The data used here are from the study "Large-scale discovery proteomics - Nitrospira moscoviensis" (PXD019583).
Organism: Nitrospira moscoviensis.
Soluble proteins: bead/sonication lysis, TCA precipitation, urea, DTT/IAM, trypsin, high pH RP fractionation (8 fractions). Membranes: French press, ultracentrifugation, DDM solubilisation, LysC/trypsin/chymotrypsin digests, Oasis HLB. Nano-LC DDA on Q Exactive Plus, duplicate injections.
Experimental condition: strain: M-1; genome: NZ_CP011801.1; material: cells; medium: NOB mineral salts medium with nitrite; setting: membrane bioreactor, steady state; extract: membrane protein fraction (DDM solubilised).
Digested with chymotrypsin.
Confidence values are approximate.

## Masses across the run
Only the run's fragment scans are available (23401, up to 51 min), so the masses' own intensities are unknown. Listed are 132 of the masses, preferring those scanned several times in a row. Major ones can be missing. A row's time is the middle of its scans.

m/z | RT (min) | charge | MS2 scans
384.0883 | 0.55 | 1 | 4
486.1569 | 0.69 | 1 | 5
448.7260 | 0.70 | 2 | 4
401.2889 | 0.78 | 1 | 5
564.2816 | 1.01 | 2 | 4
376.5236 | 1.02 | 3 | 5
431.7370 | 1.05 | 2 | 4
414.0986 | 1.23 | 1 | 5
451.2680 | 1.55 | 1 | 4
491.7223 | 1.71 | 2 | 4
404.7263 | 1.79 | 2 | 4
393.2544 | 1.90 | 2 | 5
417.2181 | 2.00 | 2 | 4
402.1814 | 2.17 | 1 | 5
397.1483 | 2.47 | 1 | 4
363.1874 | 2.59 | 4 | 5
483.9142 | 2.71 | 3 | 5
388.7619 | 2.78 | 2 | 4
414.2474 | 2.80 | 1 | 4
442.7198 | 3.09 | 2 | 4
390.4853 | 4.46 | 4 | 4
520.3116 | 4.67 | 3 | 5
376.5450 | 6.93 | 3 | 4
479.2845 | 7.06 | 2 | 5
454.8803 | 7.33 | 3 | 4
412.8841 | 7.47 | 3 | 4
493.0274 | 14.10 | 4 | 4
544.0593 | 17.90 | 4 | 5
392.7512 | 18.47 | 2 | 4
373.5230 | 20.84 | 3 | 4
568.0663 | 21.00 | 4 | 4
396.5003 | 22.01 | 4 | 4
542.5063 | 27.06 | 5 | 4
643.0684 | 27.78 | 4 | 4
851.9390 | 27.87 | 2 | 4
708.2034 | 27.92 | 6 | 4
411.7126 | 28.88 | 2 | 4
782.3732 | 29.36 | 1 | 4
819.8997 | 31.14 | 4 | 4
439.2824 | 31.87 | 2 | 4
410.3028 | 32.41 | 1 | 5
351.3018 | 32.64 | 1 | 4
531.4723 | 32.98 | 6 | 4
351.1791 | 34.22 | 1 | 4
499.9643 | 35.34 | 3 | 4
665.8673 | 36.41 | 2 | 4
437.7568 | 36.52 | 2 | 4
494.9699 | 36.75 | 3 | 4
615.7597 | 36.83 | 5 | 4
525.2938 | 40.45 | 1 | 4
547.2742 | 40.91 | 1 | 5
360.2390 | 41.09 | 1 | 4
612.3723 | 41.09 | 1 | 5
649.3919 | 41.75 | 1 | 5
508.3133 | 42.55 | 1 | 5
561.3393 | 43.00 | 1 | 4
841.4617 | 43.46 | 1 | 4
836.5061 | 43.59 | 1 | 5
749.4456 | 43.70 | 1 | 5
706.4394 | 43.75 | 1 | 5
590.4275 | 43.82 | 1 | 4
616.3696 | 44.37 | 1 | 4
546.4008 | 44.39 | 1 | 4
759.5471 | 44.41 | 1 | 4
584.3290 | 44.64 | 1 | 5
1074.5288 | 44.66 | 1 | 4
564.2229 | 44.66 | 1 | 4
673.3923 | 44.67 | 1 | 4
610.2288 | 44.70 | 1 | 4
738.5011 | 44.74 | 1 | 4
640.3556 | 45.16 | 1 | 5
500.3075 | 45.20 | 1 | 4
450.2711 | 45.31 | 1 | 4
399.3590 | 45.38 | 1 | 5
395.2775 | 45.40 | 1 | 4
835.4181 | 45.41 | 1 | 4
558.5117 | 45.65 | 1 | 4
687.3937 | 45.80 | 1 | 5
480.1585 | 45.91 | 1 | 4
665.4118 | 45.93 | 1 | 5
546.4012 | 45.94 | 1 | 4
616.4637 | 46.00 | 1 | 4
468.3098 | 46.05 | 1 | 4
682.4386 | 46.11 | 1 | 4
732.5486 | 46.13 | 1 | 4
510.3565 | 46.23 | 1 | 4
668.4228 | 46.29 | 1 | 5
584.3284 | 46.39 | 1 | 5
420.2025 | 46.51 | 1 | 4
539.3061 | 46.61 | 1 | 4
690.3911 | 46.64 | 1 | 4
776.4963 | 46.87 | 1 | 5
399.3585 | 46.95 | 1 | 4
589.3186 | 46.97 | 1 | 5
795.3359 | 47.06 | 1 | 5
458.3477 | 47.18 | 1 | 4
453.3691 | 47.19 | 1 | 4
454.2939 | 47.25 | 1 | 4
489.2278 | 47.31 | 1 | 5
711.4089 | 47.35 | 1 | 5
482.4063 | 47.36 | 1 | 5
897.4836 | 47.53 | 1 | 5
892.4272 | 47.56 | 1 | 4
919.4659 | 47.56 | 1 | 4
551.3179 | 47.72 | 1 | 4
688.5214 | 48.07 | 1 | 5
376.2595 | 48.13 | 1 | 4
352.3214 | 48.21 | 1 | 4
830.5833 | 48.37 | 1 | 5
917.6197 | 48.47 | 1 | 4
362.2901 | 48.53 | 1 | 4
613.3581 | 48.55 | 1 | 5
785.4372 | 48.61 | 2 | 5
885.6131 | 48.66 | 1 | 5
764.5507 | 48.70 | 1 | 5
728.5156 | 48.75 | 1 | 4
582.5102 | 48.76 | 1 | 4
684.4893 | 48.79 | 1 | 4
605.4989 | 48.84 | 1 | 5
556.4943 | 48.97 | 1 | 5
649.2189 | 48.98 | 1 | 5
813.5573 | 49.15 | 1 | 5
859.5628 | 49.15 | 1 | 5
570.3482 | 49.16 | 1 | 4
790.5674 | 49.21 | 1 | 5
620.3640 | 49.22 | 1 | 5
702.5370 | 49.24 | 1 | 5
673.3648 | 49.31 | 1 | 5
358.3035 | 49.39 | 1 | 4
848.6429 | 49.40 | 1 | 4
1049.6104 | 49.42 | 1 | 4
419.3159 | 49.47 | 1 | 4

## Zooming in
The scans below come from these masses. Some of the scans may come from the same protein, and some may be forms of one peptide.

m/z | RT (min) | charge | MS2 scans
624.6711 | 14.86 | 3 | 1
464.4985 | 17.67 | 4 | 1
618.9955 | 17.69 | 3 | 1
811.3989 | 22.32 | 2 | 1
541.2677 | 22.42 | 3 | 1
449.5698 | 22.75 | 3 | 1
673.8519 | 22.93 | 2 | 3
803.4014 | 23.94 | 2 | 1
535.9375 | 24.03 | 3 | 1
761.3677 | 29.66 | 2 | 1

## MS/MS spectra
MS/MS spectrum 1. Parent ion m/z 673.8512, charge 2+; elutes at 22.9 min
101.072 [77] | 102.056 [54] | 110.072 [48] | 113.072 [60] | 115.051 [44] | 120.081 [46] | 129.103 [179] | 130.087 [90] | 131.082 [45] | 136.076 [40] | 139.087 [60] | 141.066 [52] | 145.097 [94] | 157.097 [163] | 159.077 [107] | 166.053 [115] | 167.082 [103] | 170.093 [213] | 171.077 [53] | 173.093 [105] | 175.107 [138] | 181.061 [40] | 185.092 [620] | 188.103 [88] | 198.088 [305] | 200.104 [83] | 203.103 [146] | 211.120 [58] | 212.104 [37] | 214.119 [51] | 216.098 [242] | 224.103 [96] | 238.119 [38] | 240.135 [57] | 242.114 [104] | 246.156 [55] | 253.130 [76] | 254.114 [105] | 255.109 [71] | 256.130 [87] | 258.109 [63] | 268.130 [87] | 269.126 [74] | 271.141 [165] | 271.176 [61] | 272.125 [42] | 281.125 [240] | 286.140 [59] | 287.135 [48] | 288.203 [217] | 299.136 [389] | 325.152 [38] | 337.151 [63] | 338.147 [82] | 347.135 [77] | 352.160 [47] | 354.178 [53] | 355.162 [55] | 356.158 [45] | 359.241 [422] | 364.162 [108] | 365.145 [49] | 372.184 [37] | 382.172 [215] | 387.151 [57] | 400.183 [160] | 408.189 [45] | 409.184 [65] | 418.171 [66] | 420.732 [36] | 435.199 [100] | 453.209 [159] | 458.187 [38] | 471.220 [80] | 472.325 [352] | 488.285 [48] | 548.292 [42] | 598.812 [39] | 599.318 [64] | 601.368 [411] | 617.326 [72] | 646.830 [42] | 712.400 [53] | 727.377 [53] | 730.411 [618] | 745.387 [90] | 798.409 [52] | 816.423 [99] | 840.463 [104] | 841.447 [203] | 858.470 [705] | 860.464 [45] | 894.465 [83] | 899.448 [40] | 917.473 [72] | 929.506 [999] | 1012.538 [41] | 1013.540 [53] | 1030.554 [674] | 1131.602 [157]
Rank 1: GGTTTAQEEIARL [0.99]
From: OmpA-like domain-containing protein (NITMOv2_2507, A0A0K2GD97)
Peaks accounted for: imm(Q) = 101.072; imm(E) = 102.056; b2+ = 115.051; int. GT-CO = 131.082; int. GT-H2O = 141.066; int. TA-CO = 145.097; int. GT = 159.077; int. TA = 173.093; int. TT-CO = 175.107; int. TT-H2O = 185.092; a3+ = 188.103; b3-H2O+ = 198.088; int. AQ = 200.104; int. TT = 203.103; b3+ = 216.098; int. QE = 258.109; y2-NH3+ = 271.176; y2+ = 288.203; b4-H2O+ = 299.136; y3+ = 359.241; int. QEE = 387.151; b5-H2O+ = 400.183; y7-H2O++ = 420.732; int. AQEE = 458.187; b6-H2O+ = 471.220; y4+ = 472.325; y5+ = 601.368; y6-H2O+ = 712.400; y6+ = 730.411; y7-H2O+ = 840.463; y7-NH3+ = 841.447; y7+ = 858.470; y8+ = 929.506; y9-H2O+ = 1012.538; y9+ = 1030.554; y10+ = 1131.602

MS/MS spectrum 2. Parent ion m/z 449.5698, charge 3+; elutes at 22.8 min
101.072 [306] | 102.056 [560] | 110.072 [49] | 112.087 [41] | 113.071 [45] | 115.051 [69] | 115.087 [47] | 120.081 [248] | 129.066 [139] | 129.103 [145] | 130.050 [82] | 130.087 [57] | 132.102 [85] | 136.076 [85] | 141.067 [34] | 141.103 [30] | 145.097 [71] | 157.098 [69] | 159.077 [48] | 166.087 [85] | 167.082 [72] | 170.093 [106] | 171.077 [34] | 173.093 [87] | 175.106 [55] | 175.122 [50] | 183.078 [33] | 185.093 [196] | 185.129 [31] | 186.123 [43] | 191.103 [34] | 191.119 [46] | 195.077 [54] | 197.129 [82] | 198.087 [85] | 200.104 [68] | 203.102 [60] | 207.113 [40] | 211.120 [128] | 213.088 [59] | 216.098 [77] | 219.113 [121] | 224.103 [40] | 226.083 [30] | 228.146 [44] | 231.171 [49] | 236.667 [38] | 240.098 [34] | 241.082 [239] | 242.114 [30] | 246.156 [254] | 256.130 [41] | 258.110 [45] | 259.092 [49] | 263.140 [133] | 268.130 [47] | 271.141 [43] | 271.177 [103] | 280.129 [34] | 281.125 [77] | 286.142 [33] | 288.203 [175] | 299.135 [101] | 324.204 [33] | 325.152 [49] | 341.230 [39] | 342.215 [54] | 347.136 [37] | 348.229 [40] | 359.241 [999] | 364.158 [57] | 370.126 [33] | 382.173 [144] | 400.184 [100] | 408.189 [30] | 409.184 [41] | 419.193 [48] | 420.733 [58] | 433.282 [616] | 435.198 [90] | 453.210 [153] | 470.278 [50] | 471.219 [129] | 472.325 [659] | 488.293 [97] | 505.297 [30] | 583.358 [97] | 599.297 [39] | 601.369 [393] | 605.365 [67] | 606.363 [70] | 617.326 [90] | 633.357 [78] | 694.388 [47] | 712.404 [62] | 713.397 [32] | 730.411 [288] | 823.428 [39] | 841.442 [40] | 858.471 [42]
Same neutral mass as scan 1, at another charge and at about the same time. Recurring here: that scan's b2+, b3+, y2+, y3+, y4+, y5+, y6+ and y7+.
Rank 1: GGTTTAQEEIARL [0.99]
From: OmpA-like domain-containing protein (NITMOv2_2507, A0A0K2GD97)
Peaks accounted for: imm(Q) = 101.072; imm(E) = 102.056; imm(R-NH3) = 112.087; b2+ = 115.051; y1+ = 132.102; b3-H2O+ = 198.087; b3+ = 216.098; y4++ = 236.667; y2-NH3+ = 271.177; y2+ = 288.203; b4-H2O+ = 299.135; y3-H2O+ = 341.230; y3-NH3+ = 342.215; y3+ = 359.241; b5-H2O+ = 400.184; y7-H2O++ = 420.733; b6-H2O+ = 471.219; y4+ = 472.325; y5-H2O+ = 583.358; b12-H2O++ = 599.297; y5+ = 601.369; y6-H2O+ = 712.404; y6+ = 730.411; y7-NH3+ = 841.442; y7+ = 858.471

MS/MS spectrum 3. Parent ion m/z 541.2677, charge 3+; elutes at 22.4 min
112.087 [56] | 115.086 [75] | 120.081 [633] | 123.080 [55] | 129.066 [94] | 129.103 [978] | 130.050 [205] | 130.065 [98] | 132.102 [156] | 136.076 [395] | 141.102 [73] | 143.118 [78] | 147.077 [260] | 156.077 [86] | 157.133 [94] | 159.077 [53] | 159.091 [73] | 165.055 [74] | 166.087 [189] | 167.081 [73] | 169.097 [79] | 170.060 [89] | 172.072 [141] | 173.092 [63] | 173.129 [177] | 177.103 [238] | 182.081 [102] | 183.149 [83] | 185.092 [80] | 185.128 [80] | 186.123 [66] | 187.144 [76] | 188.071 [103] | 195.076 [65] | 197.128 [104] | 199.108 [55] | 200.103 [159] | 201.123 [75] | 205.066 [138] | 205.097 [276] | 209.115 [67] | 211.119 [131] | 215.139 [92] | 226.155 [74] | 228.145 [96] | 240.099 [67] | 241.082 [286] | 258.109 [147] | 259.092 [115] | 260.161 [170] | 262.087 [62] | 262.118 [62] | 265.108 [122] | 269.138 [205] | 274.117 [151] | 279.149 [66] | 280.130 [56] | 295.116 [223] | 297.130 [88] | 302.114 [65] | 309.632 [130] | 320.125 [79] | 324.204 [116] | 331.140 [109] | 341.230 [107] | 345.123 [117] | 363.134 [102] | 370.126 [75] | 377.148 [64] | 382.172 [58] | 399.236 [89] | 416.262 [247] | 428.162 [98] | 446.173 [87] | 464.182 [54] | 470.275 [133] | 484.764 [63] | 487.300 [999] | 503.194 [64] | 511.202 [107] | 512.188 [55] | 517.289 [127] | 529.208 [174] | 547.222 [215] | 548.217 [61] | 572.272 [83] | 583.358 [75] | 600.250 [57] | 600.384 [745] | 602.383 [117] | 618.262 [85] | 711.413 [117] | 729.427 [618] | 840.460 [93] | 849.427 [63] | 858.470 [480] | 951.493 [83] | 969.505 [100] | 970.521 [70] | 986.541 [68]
Rank 1: M[+15.9949]GGTTTAQEEIARLQ [0.99]
From: OmpA-like domain-containing protein (NITMOv2_2507, A0A0K2GD97)
Peaks accounted for: imm(R-NH3) = 112.087; y1-H2O+ = 129.066; y1-NH3+ = 130.050; y1+ = 147.077; b2+ = 205.066; y2+ = 260.161; b3+ = 262.087; int. IAR = 341.230; b4-H2O+ = 345.123; b4+ = 363.134; y3-NH3+ = 399.236; y3+ = 416.262; b5-H2O+ = 446.173; b5+ = 464.182; y4-NH3+ = 470.275; y8-H2O++ = 484.764; y4+ = 487.300; b6-H2O+ = 547.222; b7-CH4SO+ = 572.272; y5-NH3+ = 583.358; y5+ = 600.384; b7-H2O+ = 618.262; y6-H2O+ = 711.413; y6+ = 729.427; y7-H2O+ = 840.460; y7+ = 858.470; y8-NH3+ = 969.505

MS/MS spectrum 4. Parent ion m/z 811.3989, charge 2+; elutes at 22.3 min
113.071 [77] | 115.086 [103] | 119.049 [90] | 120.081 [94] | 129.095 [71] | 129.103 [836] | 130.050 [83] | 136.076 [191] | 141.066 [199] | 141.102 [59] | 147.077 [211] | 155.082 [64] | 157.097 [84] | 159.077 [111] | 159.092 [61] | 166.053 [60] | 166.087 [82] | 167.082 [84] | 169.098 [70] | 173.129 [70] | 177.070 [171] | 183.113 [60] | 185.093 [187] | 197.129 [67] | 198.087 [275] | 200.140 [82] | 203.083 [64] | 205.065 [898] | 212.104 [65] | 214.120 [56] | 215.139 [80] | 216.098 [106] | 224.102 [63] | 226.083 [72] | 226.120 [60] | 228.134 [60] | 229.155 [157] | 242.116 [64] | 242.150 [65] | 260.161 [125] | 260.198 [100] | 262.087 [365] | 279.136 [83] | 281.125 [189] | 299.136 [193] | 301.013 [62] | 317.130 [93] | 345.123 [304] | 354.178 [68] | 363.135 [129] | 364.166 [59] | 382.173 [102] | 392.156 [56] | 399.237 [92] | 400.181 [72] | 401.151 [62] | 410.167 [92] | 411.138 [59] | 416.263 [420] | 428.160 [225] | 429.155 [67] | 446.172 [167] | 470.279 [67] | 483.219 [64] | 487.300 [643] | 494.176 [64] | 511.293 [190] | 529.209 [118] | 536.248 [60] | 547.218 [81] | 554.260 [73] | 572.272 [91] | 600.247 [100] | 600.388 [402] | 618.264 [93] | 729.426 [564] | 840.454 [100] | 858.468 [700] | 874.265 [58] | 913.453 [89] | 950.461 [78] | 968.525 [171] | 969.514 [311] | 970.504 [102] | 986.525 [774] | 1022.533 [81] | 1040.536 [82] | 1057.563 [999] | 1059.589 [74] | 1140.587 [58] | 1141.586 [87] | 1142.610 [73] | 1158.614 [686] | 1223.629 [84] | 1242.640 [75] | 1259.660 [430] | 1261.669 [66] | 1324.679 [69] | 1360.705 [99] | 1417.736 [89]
The same neutral mass as scan 3, at another charge and at about the same time. Recurring here: scan 3's b4+, y1+, y2+, y3+, y4+, y5+, y6+ and y7+.
Rank 1: M[+15.9949]GGTTTAQEEIARLQ [0.99]
From: OmpA-like domain-containing protein (NITMOv2_2507, A0A0K2GD97)
Peaks accounted for: y1-NH3+ = 130.050; b2-CH4SO+ = 141.066; y1+ = 147.077; int. GT = 159.077; a2+ = 177.070; b3-CH4SO+ = 198.087; b2+ = 205.065; int. GGT = 216.098; y2-H2O+ = 242.150; y2+ = 260.161; b3+ = 262.087; b4-CH4SO+ = 299.136; b4-H2O+ = 345.123; b4+ = 363.135; y3-NH3+ = 399.237; b5-CH4SO+ = 400.181; y3+ = 416.263; b5-H2O+ = 446.172; y4+ = 487.300; b6-H2O+ = 547.218; b7-CH4SO+ = 572.272; y5+ = 600.388; y6+ = 729.426; y7-H2O+ = 840.454; y7+ = 858.468; y8-H2O+ = 968.525; y8+ = 986.525; y9-NH3+ = 1040.536; y9+ = 1057.563; y10-NH3+ = 1141.586; y10+ = 1158.614; y11-NH3+ = 1242.640; y11+ = 1259.660; y12+ = 1360.705; y13+ = 1417.736

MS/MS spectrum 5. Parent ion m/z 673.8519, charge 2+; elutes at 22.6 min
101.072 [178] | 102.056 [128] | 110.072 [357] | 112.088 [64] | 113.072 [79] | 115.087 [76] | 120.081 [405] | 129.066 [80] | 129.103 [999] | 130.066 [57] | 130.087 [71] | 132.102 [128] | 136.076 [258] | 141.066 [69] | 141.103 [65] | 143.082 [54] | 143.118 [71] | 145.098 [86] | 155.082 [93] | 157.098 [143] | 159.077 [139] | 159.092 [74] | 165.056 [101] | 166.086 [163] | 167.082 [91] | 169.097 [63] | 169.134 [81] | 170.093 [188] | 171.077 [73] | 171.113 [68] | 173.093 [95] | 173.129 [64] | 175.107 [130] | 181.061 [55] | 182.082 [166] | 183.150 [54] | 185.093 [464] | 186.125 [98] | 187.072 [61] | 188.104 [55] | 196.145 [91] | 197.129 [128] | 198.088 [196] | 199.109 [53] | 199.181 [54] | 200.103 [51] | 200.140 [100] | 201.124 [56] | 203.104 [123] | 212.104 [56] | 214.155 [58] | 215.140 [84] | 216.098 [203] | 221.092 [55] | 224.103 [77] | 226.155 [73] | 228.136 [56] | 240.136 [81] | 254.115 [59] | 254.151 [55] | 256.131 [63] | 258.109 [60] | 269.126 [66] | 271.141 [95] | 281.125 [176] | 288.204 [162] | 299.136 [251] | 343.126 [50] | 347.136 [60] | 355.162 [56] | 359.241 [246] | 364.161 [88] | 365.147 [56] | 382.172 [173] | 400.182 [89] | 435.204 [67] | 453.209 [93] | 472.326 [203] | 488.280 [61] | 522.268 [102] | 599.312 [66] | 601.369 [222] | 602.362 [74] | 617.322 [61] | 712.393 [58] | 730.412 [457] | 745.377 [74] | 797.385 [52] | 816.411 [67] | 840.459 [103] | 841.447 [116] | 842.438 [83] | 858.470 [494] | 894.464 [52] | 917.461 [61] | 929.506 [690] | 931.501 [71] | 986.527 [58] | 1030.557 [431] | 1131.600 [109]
Same precursor as scan 1 and at about the same time. The peaks in common include scan 1's y3+, y4+, y5+, y6+, y7+, y8+, y9+ and y10+.
Rank 1: GGTTTAQEEIARL [0.99]
From: OmpA-like domain-containing protein (NITMOv2_2507, A0A0K2GD97)
Peaks accounted for: imm(Q) = 101.072; imm(E) = 102.056; imm(R-NH3) = 112.088; y1+ = 132.102; a3+ = 188.104; b3-H2O+ = 198.088; b3+ = 216.098; y2+ = 288.204; b4-H2O+ = 299.136; y3+ = 359.241; b5-H2O+ = 400.182; y4+ = 472.326; y5+ = 601.369; y6+ = 730.412; y7-H2O+ = 840.459; y7-NH3+ = 841.447; y7+ = 858.470; y8+ = 929.506; y9+ = 1030.557; y10+ = 1131.600

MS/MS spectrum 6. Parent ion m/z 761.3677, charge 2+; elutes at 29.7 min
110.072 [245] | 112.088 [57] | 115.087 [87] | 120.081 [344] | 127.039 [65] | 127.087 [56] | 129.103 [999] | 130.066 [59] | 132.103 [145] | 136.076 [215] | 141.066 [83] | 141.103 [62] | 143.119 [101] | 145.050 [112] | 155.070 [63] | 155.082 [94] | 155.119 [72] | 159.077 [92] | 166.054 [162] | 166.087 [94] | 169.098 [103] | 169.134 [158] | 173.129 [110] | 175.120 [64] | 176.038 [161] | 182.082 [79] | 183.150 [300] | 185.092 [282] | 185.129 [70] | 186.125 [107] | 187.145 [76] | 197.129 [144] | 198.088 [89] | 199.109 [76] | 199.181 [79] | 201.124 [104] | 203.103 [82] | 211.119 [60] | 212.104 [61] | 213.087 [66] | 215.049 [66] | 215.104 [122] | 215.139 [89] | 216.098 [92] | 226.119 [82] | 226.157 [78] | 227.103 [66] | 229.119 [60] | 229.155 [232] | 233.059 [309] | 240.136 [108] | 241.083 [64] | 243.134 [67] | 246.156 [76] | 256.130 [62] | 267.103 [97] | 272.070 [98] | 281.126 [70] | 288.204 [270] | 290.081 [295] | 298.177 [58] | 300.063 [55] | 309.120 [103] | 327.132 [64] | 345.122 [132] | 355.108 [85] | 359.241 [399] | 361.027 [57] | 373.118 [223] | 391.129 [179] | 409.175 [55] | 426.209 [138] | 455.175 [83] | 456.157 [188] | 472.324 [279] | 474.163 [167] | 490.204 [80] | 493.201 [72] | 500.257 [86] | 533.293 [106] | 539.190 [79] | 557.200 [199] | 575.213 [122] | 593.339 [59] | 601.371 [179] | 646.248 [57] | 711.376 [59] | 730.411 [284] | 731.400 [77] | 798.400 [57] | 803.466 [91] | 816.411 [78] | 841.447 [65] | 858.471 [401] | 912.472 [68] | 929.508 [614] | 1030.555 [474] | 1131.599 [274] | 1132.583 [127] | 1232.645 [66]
Relative to scan 5, the neutral mass is about 175.03 Da heavier. Recurring here: that scan's y3+, y4+, y5+, y6+, y7+, y8+, y9+ and y10+. Shifted by that mass: scan 5's b3+ to 391.129 (b4+ here).
Rank 1: [+27.9949]-M[+15.9949]GGTTTAQEEIARL [0.90]
From: OmpA-like domain-containing protein (NITMOv2_2507, A0A0K2GD97)
Peaks accounted for: imm(R-NH3) = 112.088; y1+ = 132.103; b1+ = 176.038; int. GGT-H2O = 198.088; b2-H2O+ = 215.049; int. GGT = 216.098; b2+ = 233.059; b3-H2O+ = 272.070; y2+ = 288.204; b3+ = 290.081; b4-CH4SO+ = 327.132; y3+ = 359.241; b4-H2O+ = 373.118; b4+ = 391.129; y4+ = 472.324; b5-H2O+ = 474.163; b6-H2O+ = 575.213; y5+ = 601.371; b7-H2O+ = 646.248; y6+ = 730.411; y7-NH3+ = 841.447; y7+ = 858.471; y8-NH3+ = 912.472; y8+ = 929.508; y9+ = 1030.555; y10+ = 1131.599; y11+ = 1232.645

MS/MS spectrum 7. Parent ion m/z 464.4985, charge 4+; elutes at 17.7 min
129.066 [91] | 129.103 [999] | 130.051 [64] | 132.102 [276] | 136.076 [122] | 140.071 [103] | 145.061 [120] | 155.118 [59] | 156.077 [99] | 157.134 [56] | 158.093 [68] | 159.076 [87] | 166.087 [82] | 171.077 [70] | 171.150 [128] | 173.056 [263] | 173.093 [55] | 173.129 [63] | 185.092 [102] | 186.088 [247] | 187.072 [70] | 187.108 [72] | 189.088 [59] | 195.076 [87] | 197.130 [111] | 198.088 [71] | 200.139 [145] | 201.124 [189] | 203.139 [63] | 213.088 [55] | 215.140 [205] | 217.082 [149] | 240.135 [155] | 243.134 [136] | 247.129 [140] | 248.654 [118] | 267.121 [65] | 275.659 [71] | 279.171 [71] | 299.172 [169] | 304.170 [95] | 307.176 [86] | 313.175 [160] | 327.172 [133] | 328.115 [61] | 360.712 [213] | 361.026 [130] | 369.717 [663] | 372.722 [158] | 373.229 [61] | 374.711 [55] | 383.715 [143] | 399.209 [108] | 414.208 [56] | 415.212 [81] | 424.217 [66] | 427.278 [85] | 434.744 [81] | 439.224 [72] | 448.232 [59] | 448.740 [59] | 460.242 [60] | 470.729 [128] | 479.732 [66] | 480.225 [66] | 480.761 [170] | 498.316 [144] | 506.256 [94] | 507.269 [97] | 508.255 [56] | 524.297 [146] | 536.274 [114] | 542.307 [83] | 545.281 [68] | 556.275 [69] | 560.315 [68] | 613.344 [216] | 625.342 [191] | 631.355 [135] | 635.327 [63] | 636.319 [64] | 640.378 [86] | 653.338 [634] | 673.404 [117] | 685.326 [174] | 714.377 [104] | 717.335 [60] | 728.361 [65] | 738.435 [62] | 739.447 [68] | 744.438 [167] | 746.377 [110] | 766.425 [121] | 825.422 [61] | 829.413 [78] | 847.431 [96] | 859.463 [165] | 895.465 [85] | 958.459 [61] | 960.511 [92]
Rank 1: [-17.0265]-QKRAGELETDAARAKDL [0.99]
From: OmpA-like domain-containing protein (NITMOv2_2507, A0A0K2GD97)
Peaks accounted for: y1+ = 132.102; b2+ = 240.135; y2+ = 247.129; b6++ = 327.172; y7++ = 372.722; b7-H2O++ = 374.711; b7++ = 383.715; int. RAGE = 414.208; int. ARAK = 427.278; b8++ = 448.232; prec-NH3++++ = 460.242; y9++ = 480.761; b5-NH3+ = 507.269; b5+ = 524.297; y10-H2O++ = 536.274; y10++ = 545.281; b10++ = 556.275; a6+ = 625.342; b6-H2O+ = 635.327; b6+ = 653.338; y6+ = 673.404; y7+ = 744.438; b7+ = 766.425; y8+ = 859.463; b8+ = 895.465; y9+ = 960.511

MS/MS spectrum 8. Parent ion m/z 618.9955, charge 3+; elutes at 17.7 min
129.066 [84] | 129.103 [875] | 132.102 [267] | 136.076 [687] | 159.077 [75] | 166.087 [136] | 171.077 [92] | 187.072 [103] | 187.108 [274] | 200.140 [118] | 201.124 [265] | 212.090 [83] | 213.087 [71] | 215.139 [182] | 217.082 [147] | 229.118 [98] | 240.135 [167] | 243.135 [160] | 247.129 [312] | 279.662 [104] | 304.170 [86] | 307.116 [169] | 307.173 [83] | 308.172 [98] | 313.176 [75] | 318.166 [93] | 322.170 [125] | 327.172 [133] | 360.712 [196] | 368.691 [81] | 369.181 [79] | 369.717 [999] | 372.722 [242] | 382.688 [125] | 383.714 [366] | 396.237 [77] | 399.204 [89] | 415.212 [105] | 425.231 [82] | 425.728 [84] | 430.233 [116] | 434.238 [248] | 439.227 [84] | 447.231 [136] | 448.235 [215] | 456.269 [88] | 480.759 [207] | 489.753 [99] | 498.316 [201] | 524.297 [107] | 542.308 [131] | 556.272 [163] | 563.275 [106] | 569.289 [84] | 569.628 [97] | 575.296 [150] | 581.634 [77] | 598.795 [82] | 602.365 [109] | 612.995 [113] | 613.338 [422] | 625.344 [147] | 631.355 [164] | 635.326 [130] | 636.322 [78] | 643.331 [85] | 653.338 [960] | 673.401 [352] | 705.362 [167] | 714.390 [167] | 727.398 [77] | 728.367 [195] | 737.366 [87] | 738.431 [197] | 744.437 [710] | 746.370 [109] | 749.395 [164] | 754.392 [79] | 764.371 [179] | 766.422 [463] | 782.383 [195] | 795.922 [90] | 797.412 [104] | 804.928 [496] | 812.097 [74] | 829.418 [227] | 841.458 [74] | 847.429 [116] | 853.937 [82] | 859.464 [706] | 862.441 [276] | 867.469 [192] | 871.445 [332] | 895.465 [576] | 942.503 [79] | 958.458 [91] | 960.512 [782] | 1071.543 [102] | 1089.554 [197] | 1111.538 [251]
The same neutral mass as scan 7, in a different charge state and at about the same time. Recurring here: that scan's y1+, y2+, y6+, y7+, y7++, y8+, y9+ and y9++.
Rank 1: [-17.0265]-QKRAGELETDAARAKDL [0.99]
From: OmpA-like domain-containing protein (NITMOv2_2507, A0A0K2GD97)
Peaks accounted for: int. AG = 129.066; y1+ = 132.102; int. GE-CO = 159.077; int. GE = 187.072; int. AK = 200.140; int. EL-CO = 215.139; int. TD = 217.082; y2-H2O+ = 229.118; b2+ = 240.135; int. EL = 243.135; y2+ = 247.129; b6-H2O++ = 318.166; b6++ = 327.172; y7++ = 372.722; b7++ = 383.714; b3+ = 396.237; y8++ = 430.233; b8-H2O++ = 439.227; b8++ = 448.235; y9++ = 480.759; b9-H2O++ = 489.753; b5+ = 524.297; b10++ = 556.272; y5+ = 602.365; prec-H2O+++ = 612.995; a6+ = 625.344; b6-H2O+ = 635.326; b6+ = 653.338; y6+ = 673.401; b13++ = 705.362; a7+ = 738.431; y7+ = 744.437; b7-NH3+ = 749.395; b7+ = 766.422; b15-H2O++ = 795.922; b15++ = 804.928; y8-H2O+ = 841.458; y8+ = 859.464; b16++ = 862.441; a8+ = 867.469; b8+ = 895.465; y9-H2O+ = 942.503; y9+ = 960.512; y10-H2O+ = 1071.543; y10+ = 1089.554; b10+ = 1111.538

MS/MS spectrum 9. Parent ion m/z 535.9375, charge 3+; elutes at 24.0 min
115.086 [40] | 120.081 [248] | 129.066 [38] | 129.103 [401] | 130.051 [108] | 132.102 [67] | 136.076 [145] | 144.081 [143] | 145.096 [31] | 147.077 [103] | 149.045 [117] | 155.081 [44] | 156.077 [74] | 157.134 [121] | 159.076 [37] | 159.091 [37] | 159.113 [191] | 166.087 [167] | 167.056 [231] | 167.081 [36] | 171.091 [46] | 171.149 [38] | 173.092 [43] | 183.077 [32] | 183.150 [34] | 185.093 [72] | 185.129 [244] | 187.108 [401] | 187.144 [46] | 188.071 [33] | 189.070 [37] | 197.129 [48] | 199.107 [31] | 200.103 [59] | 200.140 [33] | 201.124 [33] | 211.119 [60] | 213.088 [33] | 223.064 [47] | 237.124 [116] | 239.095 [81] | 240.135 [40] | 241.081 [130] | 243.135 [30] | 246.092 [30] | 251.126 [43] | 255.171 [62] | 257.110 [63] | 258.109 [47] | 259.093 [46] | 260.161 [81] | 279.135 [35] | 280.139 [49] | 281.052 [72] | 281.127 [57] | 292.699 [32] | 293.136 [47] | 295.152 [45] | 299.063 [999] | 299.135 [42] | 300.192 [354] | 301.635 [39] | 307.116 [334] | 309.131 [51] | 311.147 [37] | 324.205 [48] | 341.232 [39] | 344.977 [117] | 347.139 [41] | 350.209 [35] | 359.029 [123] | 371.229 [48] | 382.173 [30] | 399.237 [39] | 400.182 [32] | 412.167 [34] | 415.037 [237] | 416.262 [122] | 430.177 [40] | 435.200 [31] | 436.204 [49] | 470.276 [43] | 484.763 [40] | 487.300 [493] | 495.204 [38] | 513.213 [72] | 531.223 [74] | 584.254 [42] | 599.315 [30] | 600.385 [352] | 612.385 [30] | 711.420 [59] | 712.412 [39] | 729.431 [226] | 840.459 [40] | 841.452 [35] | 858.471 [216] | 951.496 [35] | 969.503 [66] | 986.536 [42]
Relative to scan 3, this peptide measures about 15.99 Da lighter. Recurring here: scan 3's y1+, y2+, y3+, y4+, y5+, y6+ and y7+. Moved by the same mass: scan 3's b2+ to 189.070, b3+ to 246.092, b4+ to 347.139.
Rank 1: MGGTTTAQEEIARLQ [0.99]
From: OmpA-like domain-containing protein (NITMOv2_2507, A0A0K2GD97)
Peaks accounted for: y1-H2O+ = 129.066; y1-NH3+ = 130.051; y1+ = 147.077; b2+ = 189.070; y2-NH3+ = 243.135; b3+ = 246.092; y2+ = 260.161; int. IAR = 341.232; b4+ = 347.139; y3-NH3+ = 399.237; y3+ = 416.262; b5-H2O+ = 430.177; y4-NH3+ = 470.276; y8-H2O++ = 484.763; y4+ = 487.300; b6-H2O+ = 531.223; y5+ = 600.385; y6-H2O+ = 711.420; y6+ = 729.431; y7-H2O+ = 840.459; y7-NH3+ = 841.452; y7+ = 858.471; y8-NH3+ = 969.503; y8+ = 986.536

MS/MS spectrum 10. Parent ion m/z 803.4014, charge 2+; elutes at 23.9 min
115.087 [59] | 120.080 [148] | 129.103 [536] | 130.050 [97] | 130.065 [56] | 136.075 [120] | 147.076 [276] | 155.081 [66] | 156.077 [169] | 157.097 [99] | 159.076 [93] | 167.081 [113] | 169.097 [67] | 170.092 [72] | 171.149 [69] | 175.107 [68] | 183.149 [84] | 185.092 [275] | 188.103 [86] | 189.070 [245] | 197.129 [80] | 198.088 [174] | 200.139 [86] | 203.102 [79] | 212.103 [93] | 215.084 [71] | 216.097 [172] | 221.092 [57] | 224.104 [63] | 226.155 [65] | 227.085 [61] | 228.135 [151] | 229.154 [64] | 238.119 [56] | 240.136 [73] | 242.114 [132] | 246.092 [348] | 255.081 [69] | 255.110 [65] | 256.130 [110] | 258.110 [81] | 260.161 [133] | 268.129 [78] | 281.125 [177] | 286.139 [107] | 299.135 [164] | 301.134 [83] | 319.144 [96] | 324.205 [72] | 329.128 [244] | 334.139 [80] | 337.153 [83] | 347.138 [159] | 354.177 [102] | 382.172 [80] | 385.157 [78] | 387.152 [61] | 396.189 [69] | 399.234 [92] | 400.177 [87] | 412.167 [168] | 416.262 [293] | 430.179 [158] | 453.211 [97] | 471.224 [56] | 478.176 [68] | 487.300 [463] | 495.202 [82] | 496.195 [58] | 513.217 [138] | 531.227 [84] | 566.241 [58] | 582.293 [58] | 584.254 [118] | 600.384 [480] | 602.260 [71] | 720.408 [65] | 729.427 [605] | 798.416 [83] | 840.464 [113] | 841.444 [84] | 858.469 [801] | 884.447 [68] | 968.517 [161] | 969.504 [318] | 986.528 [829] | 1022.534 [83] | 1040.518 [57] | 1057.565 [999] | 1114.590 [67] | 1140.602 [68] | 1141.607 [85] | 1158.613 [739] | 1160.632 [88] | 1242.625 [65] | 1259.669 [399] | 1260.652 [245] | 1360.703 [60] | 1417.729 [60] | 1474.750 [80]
Same neutral mass as scan 9, in a different charge state and at about the same time. Shared peaks include scan 9's y1+, y2+, y3+, y4+, y5+, y6+, y7+ and y8+.
Rank 1: MGGTTTAQEEIARLQ [0.99]
From: OmpA-like domain-containing protein (NITMOv2_2507, A0A0K2GD97)
Peaks accounted for: y1-NH3+ = 130.050; y1+ = 147.076; int. GT = 159.076; int. TT-CO = 175.107; int. TT-H2O = 185.092; b2+ = 189.070; int. GGT-H2O = 198.088; int. TT = 203.102; int. GGT = 216.097; b3+ = 246.092; int. QE = 258.110; y2+ = 260.161; a4+ = 319.144; b4-H2O+ = 329.128; b4+ = 347.138; int. QEE = 387.152; y3-NH3+ = 399.234; y3+ = 416.262; b5-H2O+ = 430.179; y4+ = 487.300; b6-H2O+ = 531.227; y5+ = 600.384; b7-H2O+ = 602.260; y6+ = 729.427; y7-H2O+ = 840.464; y7-NH3+ = 841.444; y7+ = 858.469; y8-H2O+ = 968.517; y8-NH3+ = 969.504; y8+ = 986.528; y9+ = 1057.565; y10-H2O+ = 1140.602; y10-H2O+ iso1 = 1141.607; y10+ = 1158.613; y11-NH3+ = 1242.625; y11+ = 1259.669; y12+ = 1360.703; y13+ = 1417.729; y14+ = 1474.750

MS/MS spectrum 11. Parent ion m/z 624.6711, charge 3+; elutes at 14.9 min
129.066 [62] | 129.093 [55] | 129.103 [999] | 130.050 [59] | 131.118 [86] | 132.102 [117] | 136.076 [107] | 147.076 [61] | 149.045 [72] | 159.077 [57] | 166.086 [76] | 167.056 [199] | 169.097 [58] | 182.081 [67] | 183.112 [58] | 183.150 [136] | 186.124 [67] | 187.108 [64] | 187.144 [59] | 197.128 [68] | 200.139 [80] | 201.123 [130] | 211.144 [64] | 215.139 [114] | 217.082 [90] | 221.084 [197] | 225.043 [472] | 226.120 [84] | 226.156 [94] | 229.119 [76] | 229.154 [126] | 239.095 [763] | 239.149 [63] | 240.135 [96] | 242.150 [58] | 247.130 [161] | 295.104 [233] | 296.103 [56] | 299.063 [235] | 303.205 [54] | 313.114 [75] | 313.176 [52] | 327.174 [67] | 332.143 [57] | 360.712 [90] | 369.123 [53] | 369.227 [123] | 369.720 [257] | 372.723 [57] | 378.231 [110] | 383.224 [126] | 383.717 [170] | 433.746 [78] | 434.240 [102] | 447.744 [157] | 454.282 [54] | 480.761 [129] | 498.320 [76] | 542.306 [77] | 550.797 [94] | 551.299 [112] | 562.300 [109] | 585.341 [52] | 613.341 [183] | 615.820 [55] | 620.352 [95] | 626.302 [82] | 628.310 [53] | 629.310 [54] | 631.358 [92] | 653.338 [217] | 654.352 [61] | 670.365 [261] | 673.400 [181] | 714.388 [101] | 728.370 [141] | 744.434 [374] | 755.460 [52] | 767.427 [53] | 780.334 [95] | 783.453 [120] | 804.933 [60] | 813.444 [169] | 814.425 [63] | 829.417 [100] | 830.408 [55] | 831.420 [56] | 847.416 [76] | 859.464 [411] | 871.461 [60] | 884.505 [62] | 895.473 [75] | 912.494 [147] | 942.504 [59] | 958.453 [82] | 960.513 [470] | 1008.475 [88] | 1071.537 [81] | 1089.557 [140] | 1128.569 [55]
Relative to scan 7, the neutral mass is about 17.03 Da heavier. Shared peaks include scan 7's y1+, y2+, y6+, y7+, y7++, y8+, y9+ and y9++. Moved by the same mass: that scan's b6+ to 670.365, b7+ to 783.453, b8+ to 912.494.
Rank 1: QKRAGELETDAARAKDL [0.99]
From: OmpA-like domain-containing protein (NITMOv2_2507, A0A0K2GD97)
Peaks accounted for: y1+ = 132.102; y2-H2O+ = 229.119; b2-H2O+ = 239.149; b2-NH3+ = 240.135; y2+ = 247.130; b6-NH3++ = 327.174; y7++ = 372.723; b7-H2O++ = 383.224; b7-NH3++ = 383.717; b8-H2O++ = 447.744; y9++ = 480.761; y5-NH3+ = 585.341; b6-NH3+ = 653.338; b6+ = 670.365; y6+ = 673.400; y7+ = 744.434; a7+ = 755.460; b7+ = 783.453; b15-NH3++ = 804.933; b15++ = 813.444; y8+ = 859.464; b8-NH3+ = 895.473; b8+ = 912.494; y9-H2O+ = 942.504; y9+ = 960.513; y10-H2O+ = 1071.537; y10+ = 1089.557; b10+ = 1128.569

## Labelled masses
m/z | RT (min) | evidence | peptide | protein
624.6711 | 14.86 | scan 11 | QKRAGELETDAARAKDL | OmpA-like domain-containing protein (A0A0K2GD97)
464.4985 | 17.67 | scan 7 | [-17.0265]-QKRAGELETDAARAKDL | OmpA-like domain-containing protein (A0A0K2GD97)
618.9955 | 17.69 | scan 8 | [-17.0265]-QKRAGELETDAARAKDL | OmpA-like domain-containing protein (A0A0K2GD97)
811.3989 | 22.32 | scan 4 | M[+15.9949]GGTTTAQEEIARLQ | OmpA-like domain-containing protein (A0A0K2GD97)
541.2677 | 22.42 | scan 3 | M[+15.9949]GGTTTAQEEIARLQ | OmpA-like domain-containing protein (A0A0K2GD97)
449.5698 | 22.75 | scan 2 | GGTTTAQEEIARL | OmpA-like domain-containing protein (A0A0K2GD97)
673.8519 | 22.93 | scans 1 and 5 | GGTTTAQEEIARL | OmpA-like domain-containing protein (A0A0K2GD97)
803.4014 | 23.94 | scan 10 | MGGTTTAQEEIARLQ | OmpA-like domain-containing protein (A0A0K2GD97)
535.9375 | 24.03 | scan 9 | MGGTTTAQEEIARLQ | OmpA-like domain-containing protein (A0A0K2GD97)
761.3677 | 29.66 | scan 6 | [+27.9949]-M[+15.9949]GGTTTAQEEIARL | OmpA-like domain-containing protein (A0A0K2GD97)

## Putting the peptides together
- Scans 1, 2, 3, 4, 5, 6, 7, 8, 9, 10 and 11: 4 peptides of OmpA-like domain-containing protein (NITMOv2_2507, A0A0K2GD97). These scans cover residues 205-235 of its 513 residues.